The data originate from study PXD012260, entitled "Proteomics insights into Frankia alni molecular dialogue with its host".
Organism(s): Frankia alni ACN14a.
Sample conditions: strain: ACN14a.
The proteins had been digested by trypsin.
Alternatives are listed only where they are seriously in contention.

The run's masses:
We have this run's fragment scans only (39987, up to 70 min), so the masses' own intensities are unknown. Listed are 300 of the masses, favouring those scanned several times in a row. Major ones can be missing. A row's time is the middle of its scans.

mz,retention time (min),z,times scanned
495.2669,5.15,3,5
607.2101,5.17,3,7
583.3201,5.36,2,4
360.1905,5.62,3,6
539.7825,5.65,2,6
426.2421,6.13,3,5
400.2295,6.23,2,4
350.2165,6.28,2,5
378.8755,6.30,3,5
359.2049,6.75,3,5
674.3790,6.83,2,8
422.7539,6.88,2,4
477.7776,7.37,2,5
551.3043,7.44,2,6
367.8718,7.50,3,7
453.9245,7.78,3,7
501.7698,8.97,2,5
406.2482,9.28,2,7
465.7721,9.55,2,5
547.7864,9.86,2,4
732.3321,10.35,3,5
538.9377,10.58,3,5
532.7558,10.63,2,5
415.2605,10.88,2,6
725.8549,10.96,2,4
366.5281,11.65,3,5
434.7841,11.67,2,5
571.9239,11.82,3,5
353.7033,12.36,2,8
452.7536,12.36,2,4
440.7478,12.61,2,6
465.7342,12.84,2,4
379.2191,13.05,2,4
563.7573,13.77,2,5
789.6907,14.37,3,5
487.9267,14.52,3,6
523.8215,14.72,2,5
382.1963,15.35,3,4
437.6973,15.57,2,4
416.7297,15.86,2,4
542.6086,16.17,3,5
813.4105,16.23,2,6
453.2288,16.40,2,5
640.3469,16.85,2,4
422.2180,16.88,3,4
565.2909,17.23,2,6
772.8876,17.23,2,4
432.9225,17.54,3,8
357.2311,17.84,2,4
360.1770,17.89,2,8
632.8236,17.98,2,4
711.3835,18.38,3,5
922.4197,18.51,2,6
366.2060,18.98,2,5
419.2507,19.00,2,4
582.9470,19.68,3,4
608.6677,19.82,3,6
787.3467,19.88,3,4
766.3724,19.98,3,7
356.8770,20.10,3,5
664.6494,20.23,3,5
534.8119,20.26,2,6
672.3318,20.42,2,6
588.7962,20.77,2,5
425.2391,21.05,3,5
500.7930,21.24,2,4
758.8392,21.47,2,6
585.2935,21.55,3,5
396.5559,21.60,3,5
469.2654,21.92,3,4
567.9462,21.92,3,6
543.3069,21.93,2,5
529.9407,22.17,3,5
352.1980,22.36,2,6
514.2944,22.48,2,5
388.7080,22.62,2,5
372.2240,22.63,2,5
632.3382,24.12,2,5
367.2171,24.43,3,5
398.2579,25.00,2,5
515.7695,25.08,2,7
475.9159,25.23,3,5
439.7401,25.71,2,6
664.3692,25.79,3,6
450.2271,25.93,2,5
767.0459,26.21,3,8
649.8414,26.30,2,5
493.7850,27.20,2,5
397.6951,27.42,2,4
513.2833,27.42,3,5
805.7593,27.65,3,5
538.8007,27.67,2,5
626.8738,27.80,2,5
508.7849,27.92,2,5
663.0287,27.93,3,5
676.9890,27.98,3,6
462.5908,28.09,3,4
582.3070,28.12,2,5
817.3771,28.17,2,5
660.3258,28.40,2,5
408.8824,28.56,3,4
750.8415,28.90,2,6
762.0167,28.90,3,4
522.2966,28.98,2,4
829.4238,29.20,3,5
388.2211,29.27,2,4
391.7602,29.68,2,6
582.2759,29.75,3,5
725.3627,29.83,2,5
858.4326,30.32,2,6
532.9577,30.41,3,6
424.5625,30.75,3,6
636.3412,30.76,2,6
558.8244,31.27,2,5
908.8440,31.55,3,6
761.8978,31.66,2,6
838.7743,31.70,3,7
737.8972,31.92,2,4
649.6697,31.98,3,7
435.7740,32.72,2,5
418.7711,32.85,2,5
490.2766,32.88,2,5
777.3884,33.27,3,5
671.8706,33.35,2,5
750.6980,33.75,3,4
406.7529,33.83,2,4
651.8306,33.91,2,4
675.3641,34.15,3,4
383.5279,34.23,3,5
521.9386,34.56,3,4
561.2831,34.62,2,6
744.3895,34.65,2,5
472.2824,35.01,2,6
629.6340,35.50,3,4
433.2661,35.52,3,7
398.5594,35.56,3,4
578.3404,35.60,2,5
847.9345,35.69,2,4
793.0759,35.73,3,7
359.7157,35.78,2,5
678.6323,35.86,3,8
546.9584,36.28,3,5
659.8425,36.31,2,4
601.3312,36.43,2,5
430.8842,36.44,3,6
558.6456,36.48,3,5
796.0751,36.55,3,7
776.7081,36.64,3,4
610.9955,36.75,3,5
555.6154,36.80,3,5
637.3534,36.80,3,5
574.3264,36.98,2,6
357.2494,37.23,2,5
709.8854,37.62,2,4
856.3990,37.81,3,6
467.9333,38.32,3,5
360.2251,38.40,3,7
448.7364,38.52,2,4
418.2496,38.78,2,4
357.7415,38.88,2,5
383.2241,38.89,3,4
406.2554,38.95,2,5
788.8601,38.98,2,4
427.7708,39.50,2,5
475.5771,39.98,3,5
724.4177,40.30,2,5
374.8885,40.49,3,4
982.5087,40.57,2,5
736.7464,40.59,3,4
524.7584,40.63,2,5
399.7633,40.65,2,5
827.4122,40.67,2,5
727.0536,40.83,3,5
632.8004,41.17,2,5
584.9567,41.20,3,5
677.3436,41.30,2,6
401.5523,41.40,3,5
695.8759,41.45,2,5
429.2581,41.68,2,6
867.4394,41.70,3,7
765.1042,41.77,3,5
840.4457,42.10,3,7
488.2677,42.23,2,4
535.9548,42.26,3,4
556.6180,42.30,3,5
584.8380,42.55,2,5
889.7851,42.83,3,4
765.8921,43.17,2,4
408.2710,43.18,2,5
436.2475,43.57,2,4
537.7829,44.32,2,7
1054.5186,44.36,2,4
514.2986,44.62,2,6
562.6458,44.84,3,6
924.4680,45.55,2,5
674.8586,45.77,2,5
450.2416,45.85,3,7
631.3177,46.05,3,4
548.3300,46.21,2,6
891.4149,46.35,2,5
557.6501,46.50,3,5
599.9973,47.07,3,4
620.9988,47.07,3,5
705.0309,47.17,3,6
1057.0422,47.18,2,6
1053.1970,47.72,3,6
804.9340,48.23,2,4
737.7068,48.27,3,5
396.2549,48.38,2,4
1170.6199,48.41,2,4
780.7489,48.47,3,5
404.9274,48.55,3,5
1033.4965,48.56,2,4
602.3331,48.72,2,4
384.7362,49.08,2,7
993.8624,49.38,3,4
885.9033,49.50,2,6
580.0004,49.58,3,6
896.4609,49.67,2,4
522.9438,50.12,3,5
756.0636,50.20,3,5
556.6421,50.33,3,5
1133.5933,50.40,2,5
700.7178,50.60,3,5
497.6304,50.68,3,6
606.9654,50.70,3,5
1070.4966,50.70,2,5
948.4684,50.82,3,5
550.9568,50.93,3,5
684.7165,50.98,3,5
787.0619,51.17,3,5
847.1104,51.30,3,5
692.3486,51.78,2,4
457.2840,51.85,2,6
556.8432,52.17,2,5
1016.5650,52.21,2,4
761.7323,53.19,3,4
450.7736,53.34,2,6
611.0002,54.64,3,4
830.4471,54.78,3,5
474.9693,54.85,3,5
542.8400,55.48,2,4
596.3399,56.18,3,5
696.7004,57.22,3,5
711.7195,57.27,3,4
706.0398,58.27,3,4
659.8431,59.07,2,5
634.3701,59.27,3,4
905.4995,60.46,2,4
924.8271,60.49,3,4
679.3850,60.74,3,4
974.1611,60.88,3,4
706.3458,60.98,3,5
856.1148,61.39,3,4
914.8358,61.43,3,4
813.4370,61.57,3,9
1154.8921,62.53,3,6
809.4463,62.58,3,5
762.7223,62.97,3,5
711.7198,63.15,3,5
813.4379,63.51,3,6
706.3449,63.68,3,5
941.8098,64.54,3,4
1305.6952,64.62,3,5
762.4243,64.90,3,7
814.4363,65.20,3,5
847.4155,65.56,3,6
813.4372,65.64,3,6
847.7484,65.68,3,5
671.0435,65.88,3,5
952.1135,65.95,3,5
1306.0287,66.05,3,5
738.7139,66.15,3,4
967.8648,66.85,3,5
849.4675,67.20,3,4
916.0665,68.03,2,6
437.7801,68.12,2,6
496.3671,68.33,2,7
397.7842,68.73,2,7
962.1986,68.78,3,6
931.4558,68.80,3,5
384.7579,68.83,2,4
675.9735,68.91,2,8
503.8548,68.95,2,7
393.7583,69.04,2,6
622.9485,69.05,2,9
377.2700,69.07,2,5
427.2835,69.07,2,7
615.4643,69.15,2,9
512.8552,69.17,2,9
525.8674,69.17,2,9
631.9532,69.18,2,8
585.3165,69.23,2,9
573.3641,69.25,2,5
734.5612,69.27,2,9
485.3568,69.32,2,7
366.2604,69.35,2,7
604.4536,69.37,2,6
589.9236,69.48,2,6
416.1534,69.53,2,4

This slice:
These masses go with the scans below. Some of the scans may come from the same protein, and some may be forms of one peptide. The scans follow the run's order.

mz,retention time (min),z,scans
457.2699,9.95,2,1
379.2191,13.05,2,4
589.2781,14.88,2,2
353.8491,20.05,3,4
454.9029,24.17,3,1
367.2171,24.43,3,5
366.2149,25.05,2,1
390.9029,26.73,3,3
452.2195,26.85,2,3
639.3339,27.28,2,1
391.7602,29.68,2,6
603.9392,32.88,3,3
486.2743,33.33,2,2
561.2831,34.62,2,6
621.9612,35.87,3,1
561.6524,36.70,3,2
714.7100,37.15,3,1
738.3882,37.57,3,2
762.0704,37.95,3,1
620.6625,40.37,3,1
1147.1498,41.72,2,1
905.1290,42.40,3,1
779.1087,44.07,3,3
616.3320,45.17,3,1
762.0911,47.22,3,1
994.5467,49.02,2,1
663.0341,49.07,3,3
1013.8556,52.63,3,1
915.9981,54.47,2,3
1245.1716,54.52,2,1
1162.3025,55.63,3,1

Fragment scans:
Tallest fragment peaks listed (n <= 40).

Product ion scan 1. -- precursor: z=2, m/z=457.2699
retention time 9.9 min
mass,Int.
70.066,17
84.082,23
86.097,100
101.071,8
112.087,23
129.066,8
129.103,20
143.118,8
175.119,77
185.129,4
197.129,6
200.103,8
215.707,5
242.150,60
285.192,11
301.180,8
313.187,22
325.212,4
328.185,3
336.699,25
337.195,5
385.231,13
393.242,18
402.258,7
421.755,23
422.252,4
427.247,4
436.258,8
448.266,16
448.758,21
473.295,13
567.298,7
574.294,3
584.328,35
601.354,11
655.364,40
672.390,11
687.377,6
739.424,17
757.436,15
What each peak is: 86.10 imm L/I, 101.07 a2, 112.09 imm R-NH3, 129.07 b2, 175.12 y1, 185.13 LA internal, 200.10 AQ internal, 242.15 b3, 285.19 a4, 301.18 y5^2+, 313.19 b4, 328.19 y6-NH3^2+, 336.70 y6^2+, 385.23 y3-NH3, 393.24 y7^2+, 402.26 y3, 421.76 y8^2+, 448.27 parent-H2O^2+, 448.76 parent-NH3^2+, 473.30 y4, 584.33 y5-NH3, 601.35 y5, 655.36 y6-NH3, 672.39 y6, 739.42 b8
Match: AGLAQAARR - 99%
Protein: Stress-inducible protein putative adenine nucleotide-binding domain (FRAAL4243, Q0RHY8)

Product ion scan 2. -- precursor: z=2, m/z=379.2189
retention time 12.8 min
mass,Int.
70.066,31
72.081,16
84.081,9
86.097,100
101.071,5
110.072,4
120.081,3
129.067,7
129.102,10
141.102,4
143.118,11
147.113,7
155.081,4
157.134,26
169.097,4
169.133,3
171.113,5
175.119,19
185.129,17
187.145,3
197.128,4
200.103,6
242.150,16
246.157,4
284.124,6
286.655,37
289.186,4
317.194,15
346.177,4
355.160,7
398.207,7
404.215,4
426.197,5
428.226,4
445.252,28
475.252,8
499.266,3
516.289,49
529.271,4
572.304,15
Relative to scan 1, this peptide measures about 156.10 Da lighter. Recurring here: scan 1's b2, b3 and y1. Shifted by that mass: scan 1's y3 to 246.16 (y2 here), y4 to 317.19 (y3 here), y5 to 445.25 (y4 here), y6 to 516.29 (y5 here).
What each peak is: 86.10 imm L/I, 101.07 a2, 129.07 b2, 143.12 GL-CO internal, 157.13 LA-CO internal, 171.11 GL internal, 175.12 y1, 185.13 LA internal, 200.10 AQ internal, 242.15 b3, 246.16 y2, 317.19 y3, 428.23 y4-NH3, 445.25 y4, 499.27 y5-NH3, 516.29 y5
Match: AGLAQAAR - 99%
Protein: Stress-inducible protein putative adenine nucleotide-binding domain (FRAAL4243, Q0RHY8)

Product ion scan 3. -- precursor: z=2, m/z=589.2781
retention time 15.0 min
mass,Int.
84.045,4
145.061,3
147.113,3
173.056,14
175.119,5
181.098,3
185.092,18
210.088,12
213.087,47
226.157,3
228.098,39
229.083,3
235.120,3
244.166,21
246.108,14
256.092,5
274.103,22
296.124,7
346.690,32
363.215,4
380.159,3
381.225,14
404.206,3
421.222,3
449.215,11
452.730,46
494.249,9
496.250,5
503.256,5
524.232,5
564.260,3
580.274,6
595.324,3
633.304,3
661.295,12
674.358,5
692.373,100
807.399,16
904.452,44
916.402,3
What each peak is: no assignments
Match: not identified

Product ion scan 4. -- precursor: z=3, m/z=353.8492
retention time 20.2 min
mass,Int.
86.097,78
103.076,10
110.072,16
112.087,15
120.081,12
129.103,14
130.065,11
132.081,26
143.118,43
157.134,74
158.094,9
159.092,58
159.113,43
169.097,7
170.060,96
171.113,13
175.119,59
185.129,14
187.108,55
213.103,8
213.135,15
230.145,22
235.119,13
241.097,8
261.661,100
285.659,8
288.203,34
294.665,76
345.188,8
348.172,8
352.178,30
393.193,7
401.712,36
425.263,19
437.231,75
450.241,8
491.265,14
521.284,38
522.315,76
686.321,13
What each peak is: 112.09 imm R-NH3, 158.09 y1-NH3, 159.09 imm W, 175.12 y1, 230.15 y4^2+, 235.12 y6^3+, 285.66 y5-H2O^2+, 294.67 y5^2+, 348.17 parent-NH3^3+, 352.18 y6^2+, 401.71 y7^2+, 437.23 y8^2+, 686.32 y6-NH3
Match: WAVDEGARR - 99%
Protein: Stress-inducible protein putative adenine nucleotide-binding domain (FRAAL4243, Q0RHY8)

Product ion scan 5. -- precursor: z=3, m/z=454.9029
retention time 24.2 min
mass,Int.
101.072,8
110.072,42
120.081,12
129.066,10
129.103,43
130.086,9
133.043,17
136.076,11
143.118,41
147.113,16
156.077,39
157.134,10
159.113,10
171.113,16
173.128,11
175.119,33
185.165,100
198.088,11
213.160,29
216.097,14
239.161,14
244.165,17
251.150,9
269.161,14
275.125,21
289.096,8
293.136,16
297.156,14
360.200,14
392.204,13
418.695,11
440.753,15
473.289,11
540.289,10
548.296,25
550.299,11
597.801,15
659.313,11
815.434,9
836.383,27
What each peak is: 101.07 imm Q, 110.07 imm H, 133.04 imm C(cam), 156.08 y1, 185.17 a2, 198.09 AGS-H2O internal, 213.16 b2, 216.10 AGS internal, 275.13 y2-H2O, 293.14 y2, 392.20 y3, 418.70 y7^2+, 548.30 y5, 836.38 y7
Match: LVAGSVC[Carbamidomethyl]QGVVHH - 99%
Protein: Stress-inducible protein putative adenine nucleotide-binding domain (FRAAL4243, Q0RHY8)

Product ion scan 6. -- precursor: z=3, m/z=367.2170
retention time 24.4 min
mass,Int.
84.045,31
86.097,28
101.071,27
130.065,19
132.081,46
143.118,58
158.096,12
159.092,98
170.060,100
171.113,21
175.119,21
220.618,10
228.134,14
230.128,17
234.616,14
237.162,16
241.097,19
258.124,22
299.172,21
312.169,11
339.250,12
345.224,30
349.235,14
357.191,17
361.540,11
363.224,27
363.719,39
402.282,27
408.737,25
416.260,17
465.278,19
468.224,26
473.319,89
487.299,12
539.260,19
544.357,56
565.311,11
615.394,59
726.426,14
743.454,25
What each peak is: 84.05 imm Q-NH3, 101.07 imm Q, 143.12 AV-CO internal, 159.09 imm W, 171.11 AV internal, 228.13 VQ internal, 230.13 a2, 237.16 y4^2+, 258.12 b2, 299.17 AVQ internal, 357.19 b3, 361.54 parent-NH3^3+, 363.72 y7-NH3^2+, 402.28 y3, 468.22 b4-NH3, 473.32 y4, 539.26 b5-NH3, 544.36 y5, 615.39 y6, 726.43 y7-NH3, 743.45 y7
Match: WAVQAAAVRK - 99%
Protein: Stress-inducible protein putative adenine nucleotide-binding domain (FRAAL4243, Q0RHY8)

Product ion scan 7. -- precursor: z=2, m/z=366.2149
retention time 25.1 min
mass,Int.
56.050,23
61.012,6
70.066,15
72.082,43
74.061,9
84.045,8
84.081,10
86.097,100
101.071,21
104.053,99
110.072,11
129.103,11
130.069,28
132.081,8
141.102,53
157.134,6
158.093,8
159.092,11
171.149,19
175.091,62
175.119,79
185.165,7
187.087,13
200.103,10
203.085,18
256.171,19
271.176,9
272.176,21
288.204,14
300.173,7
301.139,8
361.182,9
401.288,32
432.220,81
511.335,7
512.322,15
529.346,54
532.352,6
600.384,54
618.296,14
What each peak is: 86.10 imm L/I, 104.05 imm M, 158.09 y1-NH3, 175.09 a2, 175.12 y1, 203.09 b2, 271.18 y2-NH3, 288.20 y2, 512.32 y5-NH3, 529.35 y5, 600.38 y6
Match: MAGIAIR - 95%

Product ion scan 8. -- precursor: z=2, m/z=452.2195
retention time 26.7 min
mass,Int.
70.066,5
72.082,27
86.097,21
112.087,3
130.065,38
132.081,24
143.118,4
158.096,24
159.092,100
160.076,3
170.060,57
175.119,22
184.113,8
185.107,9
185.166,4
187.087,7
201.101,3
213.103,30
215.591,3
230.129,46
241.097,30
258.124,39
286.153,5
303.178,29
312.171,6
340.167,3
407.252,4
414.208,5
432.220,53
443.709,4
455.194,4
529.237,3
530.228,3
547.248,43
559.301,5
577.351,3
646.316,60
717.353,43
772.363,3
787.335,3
What each peak is: 72.08 imm V, 112.09 imm R-NH3, 159.09 imm W, 175.12 y1, 230.13 a2, 258.12 b2, 286.15 y3-NH3, 303.18 y3, 414.21 y4-H2O, 432.22 y4, 443.71 parent-NH3^2+, 529.24 y5-H2O, 547.25 y5, 646.32 y6, 717.35 y7
Match: WAVDEGAR - 99%
Protein: Stress-inducible protein putative adenine nucleotide-binding domain (FRAAL4243, Q0RHY8)

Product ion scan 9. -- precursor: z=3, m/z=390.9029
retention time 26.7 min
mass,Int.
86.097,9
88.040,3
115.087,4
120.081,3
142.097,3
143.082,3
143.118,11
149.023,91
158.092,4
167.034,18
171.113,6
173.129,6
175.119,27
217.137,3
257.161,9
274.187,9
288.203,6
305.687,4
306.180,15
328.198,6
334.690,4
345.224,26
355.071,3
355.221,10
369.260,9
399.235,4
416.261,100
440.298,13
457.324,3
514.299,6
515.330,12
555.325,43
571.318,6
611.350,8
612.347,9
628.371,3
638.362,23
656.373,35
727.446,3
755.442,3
What each peak is: 86.10 imm L/I, 88.04 imm D, 115.09 AA-CO internal, 120.08 b2-NH3^2+, 143.08 AA internal, 143.12 VA-CO internal, 158.09 y1-NH3, 171.11 VA internal, 175.12 y1, 257.16 y2-NH3, 274.19 y2, 328.20 y3-NH3, 345.22 y3, 369.26 b3, 399.24 y4-NH3, 416.26 y4, 440.30 b4, 515.33 y5, 555.33 b5, 638.36 b6-H2O, 656.37 b6, 727.45 a7, 755.44 b7
Match: RVLADTVAAVR - 99%
Protein: Stress-inducible protein putative adenine nucleotide-binding domain (FRAAL4243, Q0RHY8)

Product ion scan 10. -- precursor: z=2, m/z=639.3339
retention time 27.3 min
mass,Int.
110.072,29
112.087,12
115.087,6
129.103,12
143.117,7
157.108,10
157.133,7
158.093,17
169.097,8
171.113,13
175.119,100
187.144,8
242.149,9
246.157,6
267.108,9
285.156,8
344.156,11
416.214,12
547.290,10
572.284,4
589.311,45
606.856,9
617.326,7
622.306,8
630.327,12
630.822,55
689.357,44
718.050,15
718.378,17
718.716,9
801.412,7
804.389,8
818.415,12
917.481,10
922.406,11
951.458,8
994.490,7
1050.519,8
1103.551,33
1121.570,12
What each peak is: 112.09 imm R-NH3, 143.12 AV-CO internal, 157.11 y1-H2O, 158.09 y1-NH3, 171.11 AV internal, 175.12 y1, 344.16 y3-NH3, 572.28 b5-NH3, 589.31 b5, 630.33 parent-H2O^2+, 630.82 parent-NH3^2+, 689.36 y7, 804.39 y8, 818.42 b8, 917.48 b9, 951.46 y9, 1050.52 y10, 1103.55 b11, 1121.57 y11
Match: RAVFDTAGVADR - 99%
Protein: Stress-inducible protein putative adenine nucleotide-binding domain (FRAAL4243, Q0RHY8)

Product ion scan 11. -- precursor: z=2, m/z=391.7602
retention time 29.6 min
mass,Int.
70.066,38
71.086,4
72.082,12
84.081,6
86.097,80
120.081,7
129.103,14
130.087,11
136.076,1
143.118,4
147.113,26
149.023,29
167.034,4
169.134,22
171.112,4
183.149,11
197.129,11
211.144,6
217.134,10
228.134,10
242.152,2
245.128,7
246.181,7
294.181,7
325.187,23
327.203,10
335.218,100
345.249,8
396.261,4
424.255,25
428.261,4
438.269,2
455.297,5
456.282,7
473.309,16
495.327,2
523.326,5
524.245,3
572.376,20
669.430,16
What each peak is: 70.07 imm P, 72.08 imm V, 84.08 imm K-NH3, 86.10 imm L/I, 129.10 y1-H2O, 130.09 y1-NH3, 147.11 y1, 169.13 PV-CO internal, 183.15 a2, 197.13 PV internal, 211.14 b2, 228.13 VQ internal, 246.18 y2, 325.19 PVQ internal, 327.20 VQV internal, 335.22 y6^2+, 345.25 y3, 424.26 PVQV internal, 438.27 b4, 455.30 y4-H2O, 456.28 y4-NH3, 473.31 y4, 523.33 PVQVV internal, 572.38 y5, 669.43 y6
Match: LPVQVVK - 99%
Protein: Stress-inducible protein putative adenine nucleotide-binding domain (FRAAL4243, Q0RHY8)

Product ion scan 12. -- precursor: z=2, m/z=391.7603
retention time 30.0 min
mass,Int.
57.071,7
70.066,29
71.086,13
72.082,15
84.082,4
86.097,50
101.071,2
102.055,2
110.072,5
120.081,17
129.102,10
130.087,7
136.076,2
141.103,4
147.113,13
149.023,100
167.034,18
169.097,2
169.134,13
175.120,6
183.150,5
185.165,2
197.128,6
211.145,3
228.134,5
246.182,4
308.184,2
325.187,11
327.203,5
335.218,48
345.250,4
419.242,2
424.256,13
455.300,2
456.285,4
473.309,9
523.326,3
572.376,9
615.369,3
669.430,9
Same precursor as scan 11 and at about the same time. Recurring here: scan 11's b2, y1, y2, y3, y4, y5, y6 and y6^2+.
What each peak is: 70.07 imm P, 72.08 imm V, 84.08 imm K-NH3, 86.10 imm L/I, 101.07 imm Q, 129.10 y1-H2O, 130.09 y1-NH3, 147.11 y1, 169.13 PV-CO internal, 183.15 a2, 197.13 PV internal, 211.15 b2, 228.13 VQ internal, 246.18 y2, 325.19 PVQ internal, 327.20 VQV internal, 335.22 y6^2+, 345.25 y3, 424.26 PVQV internal, 455.30 y4-H2O, 456.29 y4-NH3, 473.31 y4, 523.33 PVQVV internal, 572.38 y5, 669.43 y6
Match: LPVQVVK - 99%
Protein: Stress-inducible protein putative adenine nucleotide-binding domain (FRAAL4243, Q0RHY8)

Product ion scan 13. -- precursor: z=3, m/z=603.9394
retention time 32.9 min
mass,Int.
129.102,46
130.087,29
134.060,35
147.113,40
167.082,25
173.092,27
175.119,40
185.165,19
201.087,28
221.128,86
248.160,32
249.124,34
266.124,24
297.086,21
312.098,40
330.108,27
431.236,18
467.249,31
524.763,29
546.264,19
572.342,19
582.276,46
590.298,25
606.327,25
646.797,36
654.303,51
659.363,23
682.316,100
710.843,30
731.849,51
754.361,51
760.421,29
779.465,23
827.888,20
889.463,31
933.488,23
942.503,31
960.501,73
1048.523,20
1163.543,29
What each peak is: no assignments
Match: none found

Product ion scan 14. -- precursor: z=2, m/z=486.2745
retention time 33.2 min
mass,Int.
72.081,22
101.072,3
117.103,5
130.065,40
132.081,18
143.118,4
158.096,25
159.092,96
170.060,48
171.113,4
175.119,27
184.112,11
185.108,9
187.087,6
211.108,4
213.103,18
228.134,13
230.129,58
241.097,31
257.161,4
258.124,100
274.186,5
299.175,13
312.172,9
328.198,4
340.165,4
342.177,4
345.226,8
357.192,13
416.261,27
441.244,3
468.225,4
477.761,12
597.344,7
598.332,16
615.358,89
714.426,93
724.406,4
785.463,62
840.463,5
Compared with scan 6, this peptide measures about 128.09 Da lighter. Shared peaks include that scan's b2 and b3. Shifted by that mass: scan 6's y3 to 274.19 (y2 here), y4 to 345.23 (y3 here), y5 to 416.26 (y4 here), y7 to 615.36 (y6 here).
What each peak is: 72.08 imm V, 101.07 imm Q, 143.12 AV-CO internal, 159.09 imm W, 171.11 AV internal, 175.12 y1, 228.13 VQ internal, 230.13 a2, 257.16 y2-NH3, 258.12 b2, 274.19 y2, 328.20 y3-NH3, 342.18 QAAA internal, 345.23 y3, 357.19 b3, 416.26 y4, 468.23 b4-NH3, 477.76 parent-NH3^2+, 598.33 y6-NH3, 615.36 y6, 714.43 y7, 785.46 y8
Match: WAVQAAAVR - 99%
Protein: Stress-inducible protein putative adenine nucleotide-binding domain (FRAAL4243, Q0RHY8)

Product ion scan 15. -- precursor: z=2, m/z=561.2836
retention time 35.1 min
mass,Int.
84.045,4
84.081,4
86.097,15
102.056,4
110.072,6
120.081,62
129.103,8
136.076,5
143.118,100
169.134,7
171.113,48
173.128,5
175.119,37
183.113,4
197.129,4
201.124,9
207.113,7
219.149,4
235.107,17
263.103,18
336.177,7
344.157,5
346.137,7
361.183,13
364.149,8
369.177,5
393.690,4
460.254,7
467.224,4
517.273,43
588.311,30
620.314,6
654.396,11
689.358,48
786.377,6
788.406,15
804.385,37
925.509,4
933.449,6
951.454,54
Relative to scan 10, the neutral mass is about 156.10 Da lighter. The peaks in common include that scan's y1, y7, y8 and y9.
What each peak is: 120.08 imm F, 143.12 a2, 171.11 b2, 175.12 y1, 235.11 FD-CO internal, 263.10 FD internal, 336.18 y7-H2O^2+, 344.16 y3-NH3, 346.14 FDT-H2O internal, 361.18 y3, 364.15 FDT internal, 393.69 y8-H2O^2+, 460.25 y4, 467.22 y9-H2O^2+, 517.27 y5, 588.31 y6, 689.36 y7, 786.38 y8-H2O, 804.39 y8, 933.45 y9-H2O, 951.45 y9
Match: AVFDTAGVADR - 99%
Protein: Stress-inducible protein putative adenine nucleotide-binding domain (FRAAL4243, Q0RHY8)

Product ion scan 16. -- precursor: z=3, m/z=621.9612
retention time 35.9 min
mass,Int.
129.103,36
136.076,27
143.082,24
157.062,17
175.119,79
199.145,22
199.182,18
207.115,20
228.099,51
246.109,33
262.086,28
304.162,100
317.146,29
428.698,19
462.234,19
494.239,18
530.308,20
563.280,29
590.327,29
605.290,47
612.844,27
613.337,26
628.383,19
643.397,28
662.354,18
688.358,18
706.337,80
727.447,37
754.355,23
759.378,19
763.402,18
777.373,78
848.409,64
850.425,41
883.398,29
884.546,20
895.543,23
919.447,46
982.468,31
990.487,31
What each peak is: 143.08 AA internal, 157.06 b2-H2O, 175.12 y1, 228.10 b3-H2O, 246.11 b3, 304.16 y2, 317.15 b4, 605.29 y5, 706.34 y6, 777.37 y7, 848.41 y8, 919.45 y9, 990.49 y10
Match: SSAAAGAADTAAAAATSVDER - 99%
Protein: Stress-inducible protein putative adenine nucleotide-binding domain (FRAAL4243, Q0RHY8)

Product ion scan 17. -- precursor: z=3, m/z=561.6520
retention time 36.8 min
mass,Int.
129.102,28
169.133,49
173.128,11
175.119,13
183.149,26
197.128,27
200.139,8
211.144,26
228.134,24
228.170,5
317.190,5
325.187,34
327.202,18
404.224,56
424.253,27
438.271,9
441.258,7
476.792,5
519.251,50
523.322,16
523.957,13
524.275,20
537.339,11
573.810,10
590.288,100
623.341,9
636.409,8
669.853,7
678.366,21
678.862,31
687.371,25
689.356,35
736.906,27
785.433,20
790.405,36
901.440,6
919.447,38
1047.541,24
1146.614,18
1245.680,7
Relative to scan 12, the neutral mass is about 900.43 Da heavier. Recurring here: that scan's b2. Shifted by that mass, divided by the ion's charge: that scan's y1 to 1047.54 (y10 here), y2 to 1146.61 (y11 here), y3 to 1245.68 (y12 here), y6^2+ to 785.43 (y15^2+ here).
What each peak is: 169.13 PV-CO internal, 175.12 y1, 183.15 a2, 197.13 PV internal, 200.14 VQ-CO internal, 211.14 b2, 228.13 VQ internal, 228.17 VK internal, 317.19 y3, 325.19 PVQ internal, 327.20 VQV internal, 404.22 y4, 424.25 PVQV internal, 438.27 b4, 519.25 y5, 523.32 PVQVV internal, 523.96 y15^3+, 524.28 y10^2+, 537.34 b5, 573.81 y11^2+, 590.29 y6, 623.34 y12^2+, 636.41 b6, 678.37 y13-H2O^2+, 678.86 y13-NH3^2+, 687.37 y13^2+, 689.36 y7, 736.91 y14^2+, 785.43 y15^2+, 790.41 y8, 901.44 y9-H2O, 919.45 y9, 1047.54 y10, 1146.61 y11, 1245.68 y12
Match: LPVQVVKETVADSAAR - 99%
Protein: Stress-inducible protein putative adenine nucleotide-binding domain (FRAAL4243, Q0RHY8)

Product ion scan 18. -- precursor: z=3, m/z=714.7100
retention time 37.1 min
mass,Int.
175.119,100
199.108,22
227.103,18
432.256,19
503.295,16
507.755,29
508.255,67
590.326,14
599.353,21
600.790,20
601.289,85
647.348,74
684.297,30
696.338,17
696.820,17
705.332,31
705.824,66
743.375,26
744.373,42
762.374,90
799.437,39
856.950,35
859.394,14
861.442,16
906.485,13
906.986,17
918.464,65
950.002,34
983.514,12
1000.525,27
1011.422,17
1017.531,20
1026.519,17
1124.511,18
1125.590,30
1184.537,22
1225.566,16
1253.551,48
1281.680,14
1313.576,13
What each peak is: 175.12 y1, 432.26 y4, 503.30 y5, 590.33 y6, 647.35 y7, 762.37 y8, 799.44 y16^2+, 856.95 y17^2+, 861.44 y9, 906.49 y18^2+, 906.99 y18^2+ 13C, 918.46 y10, 950.00 y19^2+, 1000.53 y20^2+, 1017.53 y11, 1026.52 b10, 1125.59 b11, 1281.68 b13
Match: AATSVDERPVVVGVDGSAGSLR - 99%
Protein: Stress-inducible protein putative adenine nucleotide-binding domain (FRAAL4243, Q0RHY8)

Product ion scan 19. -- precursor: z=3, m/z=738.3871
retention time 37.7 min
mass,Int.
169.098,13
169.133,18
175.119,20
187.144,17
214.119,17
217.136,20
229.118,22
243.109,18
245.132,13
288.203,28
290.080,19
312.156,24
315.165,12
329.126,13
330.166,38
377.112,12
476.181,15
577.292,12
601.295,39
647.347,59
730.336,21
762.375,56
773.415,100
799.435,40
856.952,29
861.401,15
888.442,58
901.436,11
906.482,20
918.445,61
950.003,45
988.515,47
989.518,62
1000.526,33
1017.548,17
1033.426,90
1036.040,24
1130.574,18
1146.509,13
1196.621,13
Against scan 18, this peptide measures about 71.03 Da heavier. Recurring here: scan 18's y1, y7, y8, y16^2+, y17^2+, y18^2+, y19^2+ and y20^2+. Shifted by that mass: that scan's b11 to 1196.62 (b12 here).
What each peak is: 175.12 y1, 214.12 b3, 288.20 y2, 315.17 b4, 647.35 y7, 762.38 y8, 799.44 y16^2+, 856.95 y17^2+, 901.44 b9, 906.48 y18^2+, 950.00 y19^2+, 1000.53 y20^2+, 1036.04 y21^2+, 1196.62 b12
Match: AAATSVDERPVVVGVDGSAGSLR - 99%
Protein: Stress-inducible protein putative adenine nucleotide-binding domain (FRAAL4243, Q0RHY8)

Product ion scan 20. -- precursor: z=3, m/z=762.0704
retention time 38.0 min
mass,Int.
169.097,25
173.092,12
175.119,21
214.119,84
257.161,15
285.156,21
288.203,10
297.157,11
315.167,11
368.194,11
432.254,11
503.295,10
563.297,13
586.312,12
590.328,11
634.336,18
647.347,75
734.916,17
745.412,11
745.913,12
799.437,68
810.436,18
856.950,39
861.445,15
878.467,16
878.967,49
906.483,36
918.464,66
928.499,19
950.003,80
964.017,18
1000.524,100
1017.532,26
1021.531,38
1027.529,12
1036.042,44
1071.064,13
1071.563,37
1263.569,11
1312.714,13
Against scan 19, the neutral mass is about 71.05 Da heavier. Recurring here: scan 19's y2, y7, y16^2+, y17^2+, y18^2+, y19^2+, y20^2+ and y21^2+.
What each peak is: 173.09 AT internal, 175.12 y1, 214.12 b3, 257.16 a4, 285.16 b4, 288.20 y2, 315.17 AAAT internal, 368.19 b5-H2O, 432.25 y4, 503.30 y5, 590.33 y6, 634.34 b13^2+, 647.35 y7, 734.92 y15^2+, 799.44 y16^2+, 856.95 y17^2+, 861.45 y9, 906.48 y18^2+, 918.46 y10, 950.00 y19^2+, 1000.52 y20^2+, 1017.53 y11, 1027.53 y21-NH3^2+, 1036.04 y21^2+, 1071.56 y22^2+, 1312.71 y14
Match: AAAATSVDERPVVVGVDGSAGSLR - 99%
Protein: Stress-inducible protein putative adenine nucleotide-binding domain (FRAAL4243, Q0RHY8)

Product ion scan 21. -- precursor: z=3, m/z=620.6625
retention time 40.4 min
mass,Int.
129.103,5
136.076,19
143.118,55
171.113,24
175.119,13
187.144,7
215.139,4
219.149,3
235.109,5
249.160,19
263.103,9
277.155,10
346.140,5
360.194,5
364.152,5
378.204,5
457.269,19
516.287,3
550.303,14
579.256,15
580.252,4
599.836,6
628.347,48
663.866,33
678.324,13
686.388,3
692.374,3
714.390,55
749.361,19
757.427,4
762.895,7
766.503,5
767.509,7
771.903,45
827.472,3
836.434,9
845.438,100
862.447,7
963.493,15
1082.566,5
What each peak is: 143.12 a2, 171.11 b2, 175.12 y1, 235.11 FD-CO internal, 263.10 FD internal, 346.14 FDT-H2O internal, 364.15 FDT internal, 457.27 y9^2+, 516.29 y5, 550.30 y11^2+, 599.84 y12^2+, 628.35 y13^2+, 663.87 y14^2+, 714.39 y15^2+, 757.43 y8, 762.90 y16-H2O^2+, 771.90 y16^2+, 836.43 y17-H2O^2+, 845.44 y17^2+, 1082.57 y11-NH3
Match: AVFDTAGVADRAGLAQAAR - 99%
Protein: Stress-inducible protein putative adenine nucleotide-binding domain (FRAAL4243, Q0RHY8)

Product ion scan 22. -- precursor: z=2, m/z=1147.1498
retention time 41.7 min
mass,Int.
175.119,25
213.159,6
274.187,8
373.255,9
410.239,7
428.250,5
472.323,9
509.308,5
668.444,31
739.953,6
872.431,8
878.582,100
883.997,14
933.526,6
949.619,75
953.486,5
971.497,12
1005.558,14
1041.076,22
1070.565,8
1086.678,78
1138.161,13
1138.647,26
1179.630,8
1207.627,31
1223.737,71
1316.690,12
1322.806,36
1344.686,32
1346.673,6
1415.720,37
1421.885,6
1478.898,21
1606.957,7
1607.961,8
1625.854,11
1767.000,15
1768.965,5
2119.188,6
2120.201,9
Relative to scan 5, the neutral mass is about 930.60 Da heavier. Recurring here: scan 5's b2. Shifted by that mass: that scan's y1 to 1086.68 (y10 here), y2 to 1223.74 (y11 here), y3 to 1322.81 (y12 here), y5 to 1478.90 (y14 here), y7 to 1767.00 (y16 here).
What each peak is: 175.12 y1, 213.16 b2, 274.19 y2, 373.26 y3, 410.24 b5-H2O, 428.25 b5, 472.32 y4, 509.31 b6-H2O, 668.44 y6, 739.95 y14^2+, 872.43 b9, 878.58 y8, 884.00 y16^2+, 933.53 y17^2+, 949.62 y9, 953.49 b10-H2O, 971.50 b10, 1005.56 y19^2+, 1041.08 y20^2+, 1070.57 b11, 1086.68 y10, 1138.65 parent-NH3^2+, 1179.63 a12, 1207.63 b12, 1223.74 y11, 1316.69 a13, 1322.81 y12, 1344.69 b13, 1415.72 b14, 1421.89 y13, 1478.90 y14, 1606.96 y15, 1607.96 y15 13C, 1625.85 b16, 1767.00 y16, 2119.19 b21, 2120.20 b21 13C
Match: LVAGSVC[Carbamidomethyl]QGVVHHAPLPVVVVR - 99%
Protein: Stress-inducible protein putative adenine nucleotide-binding domain (FRAAL4243, Q0RHY8)

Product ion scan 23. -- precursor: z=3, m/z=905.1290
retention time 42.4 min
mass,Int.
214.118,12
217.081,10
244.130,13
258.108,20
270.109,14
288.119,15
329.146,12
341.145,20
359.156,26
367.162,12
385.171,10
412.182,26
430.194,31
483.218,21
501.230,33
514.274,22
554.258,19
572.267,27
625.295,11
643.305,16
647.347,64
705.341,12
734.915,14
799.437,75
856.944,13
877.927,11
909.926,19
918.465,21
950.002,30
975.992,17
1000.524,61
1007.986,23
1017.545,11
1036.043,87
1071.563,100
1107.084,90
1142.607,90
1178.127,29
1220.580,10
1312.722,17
Relative to scan 20, this peptide measures about 429.18 Da heavier. Shared peaks include that scan's y14, y15^2+, y16^2+, y17^2+, y19^2+, y20^2+, y21^2+ and y22^2+. Moved by the same mass: that scan's b3 to 643.31 (b8 here).
What each peak is: 214.12 AAA internal, 217.08 DT internal, 244.13 TAA internal, 258.11 b3, 270.11 ADT-H2O internal, 288.12 ADT internal, 329.15 GVDG internal, 341.15 b4-H2O, 359.16 b4, 412.18 b5-H2O, 430.19 b5, 483.22 b6-H2O, 501.23 b6, 554.26 b7-H2O, 572.27 b7, 625.30 b8-H2O, 643.31 b8, 647.35 y7, 734.92 y15^2+, 799.44 y16^2+, 856.94 y17^2+, 918.47 y10, 950.00 y19^2+, 1000.52 y20^2+, 1036.04 y21^2+, 1071.56 y22^2+, 1107.08 y23^2+, 1142.61 y24^2+, 1178.13 y25^2+, 1312.72 y14
Match: AADTAAAAATSVDERPVVVGVDGSAGSLR - 99%
Protein: Stress-inducible protein putative adenine nucleotide-binding domain (FRAAL4243, Q0RHY8)

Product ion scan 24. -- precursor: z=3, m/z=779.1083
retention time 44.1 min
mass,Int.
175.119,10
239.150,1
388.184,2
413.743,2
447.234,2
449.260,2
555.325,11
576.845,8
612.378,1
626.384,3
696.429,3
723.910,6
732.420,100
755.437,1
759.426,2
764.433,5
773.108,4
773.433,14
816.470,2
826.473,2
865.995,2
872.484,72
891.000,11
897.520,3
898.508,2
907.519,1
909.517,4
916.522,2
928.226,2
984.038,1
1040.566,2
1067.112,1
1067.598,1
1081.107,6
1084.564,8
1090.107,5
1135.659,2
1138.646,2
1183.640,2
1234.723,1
Compared with scan 9, the neutral mass is about 1164.62 Da heavier. The peaks in common include that scan's b5, b7 and y1.
What each peak is: 175.12 y1, 239.15 b2-NH3, 388.18 y3-NH3, 413.74 b8^2+, 449.26 b9^2+, 555.33 b5, 576.85 b11^2+, 626.38 b12^2+, 723.91 b14-NH3^2+, 732.42 b14^2+, 755.44 b7, 773.11 parent-H2O^3+, 773.43 parent-NH3^3+, 816.47 b16^2+, 826.47 b8, 866.00 b17^2+, 872.48 y8, 891.00 y17^2+, 897.52 b9, 907.52 b18-H2O^2+, 916.52 b18^2+, 984.04 y19^2+, 1040.57 y20^2+, 1081.11 b21^2+, 1084.56 y10, 1090.11 y21^2+, 1135.66 b11-NH3, 1183.64 y11, 1234.72 b12-NH3
Match: RVLADTVAAVRVPDPAVTVTER - 99%
Protein: Stress-inducible protein putative adenine nucleotide-binding domain (FRAAL4243, Q0RHY8)

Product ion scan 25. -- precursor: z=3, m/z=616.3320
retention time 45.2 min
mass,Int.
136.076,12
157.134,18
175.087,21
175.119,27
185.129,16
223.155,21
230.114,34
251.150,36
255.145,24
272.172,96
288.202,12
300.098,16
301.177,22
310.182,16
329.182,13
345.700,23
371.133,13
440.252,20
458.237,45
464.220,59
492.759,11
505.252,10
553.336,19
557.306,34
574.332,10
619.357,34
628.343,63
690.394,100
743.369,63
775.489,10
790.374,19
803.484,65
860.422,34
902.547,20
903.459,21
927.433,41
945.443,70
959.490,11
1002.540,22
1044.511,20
What each peak is: 157.13 AL-CO internal, 175.12 y1, 185.13 AL internal, 223.16 a2, 251.15 b2, 255.15 y2-NH3, 272.17 y2, 301.18 b6-H2O^2+, 310.18 b6^2+, 345.70 b7^2+, 440.25 PVTAA internal, 458.24 y4, 464.22 y8-H2O^2+, 553.34 PVTAAL internal, 557.31 y5, 619.36 b6, 628.34 y6, 690.39 b7, 743.37 y7, 803.48 b8, 902.55 b9, 927.43 y8-H2O, 945.44 y8, 1044.51 y9
Match: HLPVTAALVW[Oxidation]DAVGEPR - 90%
Protein: Stress-inducible protein putative adenine nucleotide-binding domain (FRAAL4243, Q0RHY8)

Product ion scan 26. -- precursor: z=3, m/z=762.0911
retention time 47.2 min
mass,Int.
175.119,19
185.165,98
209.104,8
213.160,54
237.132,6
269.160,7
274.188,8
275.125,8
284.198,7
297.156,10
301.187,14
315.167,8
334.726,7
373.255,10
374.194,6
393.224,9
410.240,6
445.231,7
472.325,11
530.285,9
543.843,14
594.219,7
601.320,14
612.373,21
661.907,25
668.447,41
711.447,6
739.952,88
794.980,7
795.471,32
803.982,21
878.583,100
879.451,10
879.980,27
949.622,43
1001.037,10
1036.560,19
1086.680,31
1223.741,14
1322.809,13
Relative to scan 22, this peptide measures about 9.03 Da lighter. Shared peaks include scan 22's y4, y6, y8, y9, y10, y11, y12 and y14^2+. Moved by the same mass, divided by the ion's charge: scan 22's y19^2+ to 1001.04, y20^2+ to 1036.56.
What each peak is: 175.12 y1, 185.17 a2, 209.10 HA internal, 213.16 b2, 274.19 y2, 275.13 HH internal, 284.20 b3, 315.17 VAGS internal, 334.73 y6^2+, 373.26 y3, 374.19 VHH internal, 393.22 GVVH internal, 410.24 b5-H2O, 445.23 VHHA internal, 472.33 y4, 543.84 y10^2+, 612.37 y11^2+, 661.91 y12^2+, 668.45 y6, 711.45 y13^2+, 739.95 y14^2+, 795.47 y15-NH3^2+, 803.98 y15^2+, 878.58 y8, 949.62 y9, 1001.04 y19^2+, 1036.56 y20^2+, 1086.68 y10, 1223.74 y11, 1322.81 y12
Match: LVAGSVC[Trioxidation]QGVVHHAPLPVVVVR - 85%
Protein: Stress-inducible protein putative adenine nucleotide-binding domain (FRAAL4243, Q0RHY8)

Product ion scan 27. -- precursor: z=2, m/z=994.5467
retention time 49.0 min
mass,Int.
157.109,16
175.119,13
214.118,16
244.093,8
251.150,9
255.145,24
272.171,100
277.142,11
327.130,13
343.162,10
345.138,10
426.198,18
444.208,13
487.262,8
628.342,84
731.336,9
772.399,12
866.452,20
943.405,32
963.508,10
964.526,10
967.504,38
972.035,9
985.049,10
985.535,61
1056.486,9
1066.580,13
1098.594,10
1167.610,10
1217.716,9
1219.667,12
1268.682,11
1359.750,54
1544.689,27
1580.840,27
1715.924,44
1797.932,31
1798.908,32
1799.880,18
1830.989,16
What each peak is: 157.11 y1-H2O, 175.12 y1, 251.15 HL internal, 255.15 y2-NH3, 272.17 y2, 277.14 b2-NH3, 343.16 DAVG internal, 628.34 y6, 985.05 parent-H2O^2+, 985.54 parent-NH3^2+, 1359.75 b12, 1580.84 y15, 1715.92 b16, 1830.99 y17
Match: RHLPVTAALVWDAVGEPR at M+1 - 90%
Protein: Stress-inducible protein putative adenine nucleotide-binding domain (FRAAL4243, Q0RHY8)

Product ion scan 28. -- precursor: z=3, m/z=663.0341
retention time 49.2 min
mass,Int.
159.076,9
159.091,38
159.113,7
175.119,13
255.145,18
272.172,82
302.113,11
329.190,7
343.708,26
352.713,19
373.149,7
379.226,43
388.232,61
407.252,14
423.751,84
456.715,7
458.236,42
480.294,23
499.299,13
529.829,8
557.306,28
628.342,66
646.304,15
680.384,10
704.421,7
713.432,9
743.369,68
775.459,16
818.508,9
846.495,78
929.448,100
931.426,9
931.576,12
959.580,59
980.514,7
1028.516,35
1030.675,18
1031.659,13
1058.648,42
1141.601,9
Compared with scan 25, the neutral mass is about 140.11 Da heavier. Shared peaks include that scan's y1, y2, y4, y5, y6 and y7.
What each peak is: 159.09 imm W, 175.12 y1, 255.15 y2-NH3, 272.17 y2, 302.11 WD internal, 343.71 b6-H2O^2+, 352.71 b6^2+, 373.15 WDA internal, 379.23 b7-H2O^2+, 388.23 b7^2+, 407.25 b3, 423.75 b8^2+, 456.72 y8-NH3^2+, 458.24 y4, 480.29 b9^2+, 529.83 b10^2+, 557.31 y5, 628.34 y6, 680.38 b12^2+, 704.42 b6, 743.37 y7, 775.46 b7, 846.50 b8, 929.45 y8, 959.58 b9, 1028.52 y9, 1058.65 b10, 1141.60 y10
Match: RHLPVTAALVWDAVGEPR - 99%
Protein: Stress-inducible protein putative adenine nucleotide-binding domain (FRAAL4243, Q0RHY8)

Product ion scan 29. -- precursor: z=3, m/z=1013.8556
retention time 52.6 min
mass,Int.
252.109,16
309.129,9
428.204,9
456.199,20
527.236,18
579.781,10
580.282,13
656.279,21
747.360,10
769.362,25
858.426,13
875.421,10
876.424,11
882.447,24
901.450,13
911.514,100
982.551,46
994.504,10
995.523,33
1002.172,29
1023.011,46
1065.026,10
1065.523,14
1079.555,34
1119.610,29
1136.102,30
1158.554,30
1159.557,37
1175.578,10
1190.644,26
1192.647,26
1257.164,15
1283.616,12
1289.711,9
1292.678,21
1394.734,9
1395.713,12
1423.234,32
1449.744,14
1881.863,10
What each peak is: 252.11 b3, 309.13 b4, 428.20 a5, 456.20 b5, 527.24 b6, 656.28 b7, 769.36 b8, 882.45 b9, 901.45 y16^2+, 911.51 y8, 982.55 y9, 994.50 y18^2+, 995.52 b10, 1023.01 y19^2+, 1065.03 b21^2+, 1065.52 b21^2+ 13C, 1079.56 y20^2+, 1119.61 y10, 1136.10 y21^2+, 1190.64 y11, 1192.65 y22^2+, 1257.16 y23^2+, 1289.71 y12, 1292.68 y24^2+, 1394.73 y26^2+, 1423.23 y27^2+, 1449.74 y13
Match: GHGGFAELLLGSVSHQC[Carbamidomethyl]VAHAPC[Carbamidomethyl]PVAVIR - 99%
Protein: Stress-inducible protein putative adenine nucleotide-binding domain (FRAAL4243, Q0RHY8)

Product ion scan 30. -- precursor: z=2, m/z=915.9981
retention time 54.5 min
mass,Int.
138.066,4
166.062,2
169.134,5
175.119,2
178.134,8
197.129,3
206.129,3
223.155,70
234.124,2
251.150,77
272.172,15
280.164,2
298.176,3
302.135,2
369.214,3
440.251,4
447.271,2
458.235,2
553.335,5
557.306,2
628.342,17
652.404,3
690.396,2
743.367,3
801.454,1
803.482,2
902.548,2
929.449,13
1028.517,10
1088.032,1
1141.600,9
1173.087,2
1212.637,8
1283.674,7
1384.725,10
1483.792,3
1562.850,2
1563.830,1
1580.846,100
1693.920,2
Relative to scan 25, this peptide measures about 15.99 Da lighter. Recurring here: scan 25's b8, b9, y1, y2, y4, y5, y6 and y7. Shifted by that mass: that scan's y8 to 929.45, y9 to 1028.52.
What each peak is: 169.13 PV-CO internal, 175.12 y1, 197.13 PV internal, 223.16 a2, 251.15 b2, 272.17 y2, 280.16 PVT-H2O internal, 298.18 PVT internal, 369.21 PVTA internal, 440.25 PVTAA internal, 447.27 b4, 458.24 y4, 553.34 PVTAAL internal, 557.31 y5, 628.34 y6, 690.40 b7, 743.37 y7, 803.48 b8, 902.55 b9, 929.45 y8, 1028.52 y9, 1141.60 y10, 1212.64 y11, 1283.67 y12, 1384.73 y13, 1483.79 y14, 1563.83 y15-NH3, 1580.85 y15, 1693.92 y16
Match: HLPVTAALVWDAVGEPR - 99%
Protein: Stress-inducible protein putative adenine nucleotide-binding domain (FRAAL4243, Q0RHY8)

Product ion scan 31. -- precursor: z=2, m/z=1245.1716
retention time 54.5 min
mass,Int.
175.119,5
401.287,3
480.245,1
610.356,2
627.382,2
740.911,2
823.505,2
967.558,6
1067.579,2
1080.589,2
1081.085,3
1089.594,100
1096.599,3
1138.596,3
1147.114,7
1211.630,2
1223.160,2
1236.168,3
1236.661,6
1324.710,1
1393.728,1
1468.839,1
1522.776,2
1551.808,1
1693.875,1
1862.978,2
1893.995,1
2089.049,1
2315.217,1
What each peak is: 175.12 y1, 401.29 y3, 480.25 b5, 610.36 y5-NH3, 627.38 y5, 740.91 y13^2+, 823.51 y7, 967.56 y9, 1080.59 y20-H2O^2+, 1081.09 y20-NH3^2+, 1089.59 y20^2+, 1096.60 y10, 1138.60 y21-NH3^2+, 1147.11 y21^2+, 1236.17 parent-H2O^2+, 1236.66 parent-NH3^2+, 1324.71 y12, 1393.73 b13, 1522.78 b14, 1693.88 y15-NH3, 1894.00 y17-NH3, 2089.05 b20, 2315.22 b22
Match: VPDPAVTVTERVEEGSPVPELLR - 99%
Protein: Stress-inducible protein putative adenine nucleotide-binding domain (FRAAL4243, Q0RHY8)

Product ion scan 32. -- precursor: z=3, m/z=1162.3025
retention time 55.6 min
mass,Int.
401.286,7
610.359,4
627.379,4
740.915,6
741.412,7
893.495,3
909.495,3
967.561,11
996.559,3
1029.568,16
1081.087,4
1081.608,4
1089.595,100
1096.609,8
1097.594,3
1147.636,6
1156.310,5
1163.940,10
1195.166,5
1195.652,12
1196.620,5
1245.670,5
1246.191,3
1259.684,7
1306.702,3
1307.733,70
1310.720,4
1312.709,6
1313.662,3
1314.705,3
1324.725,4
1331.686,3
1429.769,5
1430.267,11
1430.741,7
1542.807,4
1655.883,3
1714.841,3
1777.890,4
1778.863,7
Relative to scan 31, the neutral mass is about 995.56 Da heavier. The peaks in common include that scan's y3, y5, y9, y10, y12, y13^2+ and y20^2+.
What each peak is: 401.29 y3, 610.36 y5-NH3, 627.38 y5, 740.92 y13^2+, 741.41 b8, 893.50 y8-NH3, 967.56 y9, 996.56 y18-H2O^2+, 1081.09 b21^2+, 1089.60 y20^2+, 1096.61 y10, 1156.31 parent-H2O^3+, 1195.17 b23^2+, 1195.65 y22^2+, 1259.68 b24^2+, 1306.70 y12-H2O, 1307.73 b13, 1314.71 y24-NH3^2+, 1324.73 y12, 1331.69 b26^2+, 1429.77 b28^2+, 1430.27 b28^2+ 13C, 1542.81 b30^2+, 1655.88 b32^2+
Match: VLADTVAAVRVPDPAVTVTERVEEGSPVPELLR - 90%
Protein: Stress-inducible protein putative adenine nucleotide-binding domain (FRAAL4243, Q0RHY8)

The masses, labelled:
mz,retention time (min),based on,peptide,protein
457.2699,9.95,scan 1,AGLAQAARR,Stress-inducible protein putative adenine nucleotide-binding domain (Q0RHY8)
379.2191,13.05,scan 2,AGLAQAAR,Stress-inducible protein putative adenine nucleotide-binding domain (Q0RHY8)
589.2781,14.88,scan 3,unknown,-
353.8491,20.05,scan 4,WAVDEGARR,Stress-inducible protein putative adenine nucleotide-binding domain (Q0RHY8)
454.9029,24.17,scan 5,LVAGSVC[Carbamidomethyl]QGVVHH,Stress-inducible protein putative adenine nucleotide-binding domain (Q0RHY8)
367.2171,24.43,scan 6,WAVQAAAVRK,Stress-inducible protein putative adenine nucleotide-binding domain (Q0RHY8)
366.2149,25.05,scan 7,MAGIAIR,-
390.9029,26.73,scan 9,RVLADTVAAVR,Stress-inducible protein putative adenine nucleotide-binding domain (Q0RHY8)
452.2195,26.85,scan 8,WAVDEGAR,Stress-inducible protein putative adenine nucleotide-binding domain (Q0RHY8)
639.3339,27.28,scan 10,RAVFDTAGVADR,Stress-inducible protein putative adenine nucleotide-binding domain (Q0RHY8)
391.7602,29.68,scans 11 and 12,LPVQVVK,Stress-inducible protein putative adenine nucleotide-binding domain (Q0RHY8)
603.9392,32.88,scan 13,unknown,-
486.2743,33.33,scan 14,WAVQAAAVR,Stress-inducible protein putative adenine nucleotide-binding domain (Q0RHY8)
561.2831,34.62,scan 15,AVFDTAGVADR,Stress-inducible protein putative adenine nucleotide-binding domain (Q0RHY8)
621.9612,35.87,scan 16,SSAAAGAADTAAAAATSVDER,Stress-inducible protein putative adenine nucleotide-binding domain (Q0RHY8)
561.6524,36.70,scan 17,LPVQVVKETVADSAAR,Stress-inducible protein putative adenine nucleotide-binding domain (Q0RHY8)
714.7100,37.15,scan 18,AATSVDERPVVVGVDGSAGSLR,Stress-inducible protein putative adenine nucleotide-binding domain (Q0RHY8)
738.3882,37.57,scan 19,AAATSVDERPVVVGVDGSAGSLR,Stress-inducible protein putative adenine nucleotide-binding domain (Q0RHY8)
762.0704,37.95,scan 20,AAAATSVDERPVVVGVDGSAGSLR,Stress-inducible protein putative adenine nucleotide-binding domain (Q0RHY8)
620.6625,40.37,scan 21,AVFDTAGVADRAGLAQAAR,Stress-inducible protein putative adenine nucleotide-binding domain (Q0RHY8)
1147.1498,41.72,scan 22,LVAGSVC[Carbamidomethyl]QGVVHHAPLPVVVVR,Stress-inducible protein putative adenine nucleotide-binding domain (Q0RHY8)
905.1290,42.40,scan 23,AADTAAAAATSVDERPVVVGVDGSAGSLR,Stress-inducible protein putative adenine nucleotide-binding domain (Q0RHY8)
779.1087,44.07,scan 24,RVLADTVAAVRVPDPAVTVTER,Stress-inducible protein putative adenine nucleotide-binding domain (Q0RHY8)
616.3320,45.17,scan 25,HLPVTAALVW[Oxidation]DAVGEPR,Stress-inducible protein putative adenine nucleotide-binding domain (Q0RHY8)
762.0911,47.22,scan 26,LVAGSVC[Trioxidation]QGVVHHAPLPVVVVR,Stress-inducible protein putative adenine nucleotide-binding domain (Q0RHY8)
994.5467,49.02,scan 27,RHLPVTAALVWDAVGEPR at M+1,Stress-inducible protein putative adenine nucleotide-binding domain (Q0RHY8)
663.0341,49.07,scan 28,RHLPVTAALVWDAVGEPR,Stress-inducible protein putative adenine nucleotide-binding domain (Q0RHY8)
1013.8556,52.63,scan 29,GHGGFAELLLGSVSHQC[Carbamidomethyl]VAHAPC[Carbamidomethyl]PVAVIR,Stress-inducible protein putative adenine nucleotide-binding domain (Q0RHY8)
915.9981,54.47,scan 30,HLPVTAALVWDAVGEPR,Stress-inducible protein putative adenine nucleotide-binding domain (Q0RHY8)
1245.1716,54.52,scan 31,VPDPAVTVTERVEEGSPVPELLR,Stress-inducible protein putative adenine nucleotide-binding domain (Q0RHY8)
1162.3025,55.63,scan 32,VLADTVAAVRVPDPAVTVTERVEEGSPVPELLR,Stress-inducible protein putative adenine nucleotide-binding domain (Q0RHY8)

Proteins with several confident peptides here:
- Scans 1, 2, 4, 5, 6, 8, 9, 10, 11, 12, 14, 15, 16, 17, 18, 19, 20, 21, 22, 23, 24, 25, 26, 27, 28, 29, 30, 31 and 32: 25 peptides of Stress-inducible protein putative adenine nucleotide-binding domain (FRAAL4243, Q0RHY8). These scans cover residues 16-94, 115-136, 142-176, 180-189, 239-254 and 272-300 of its 300 residues.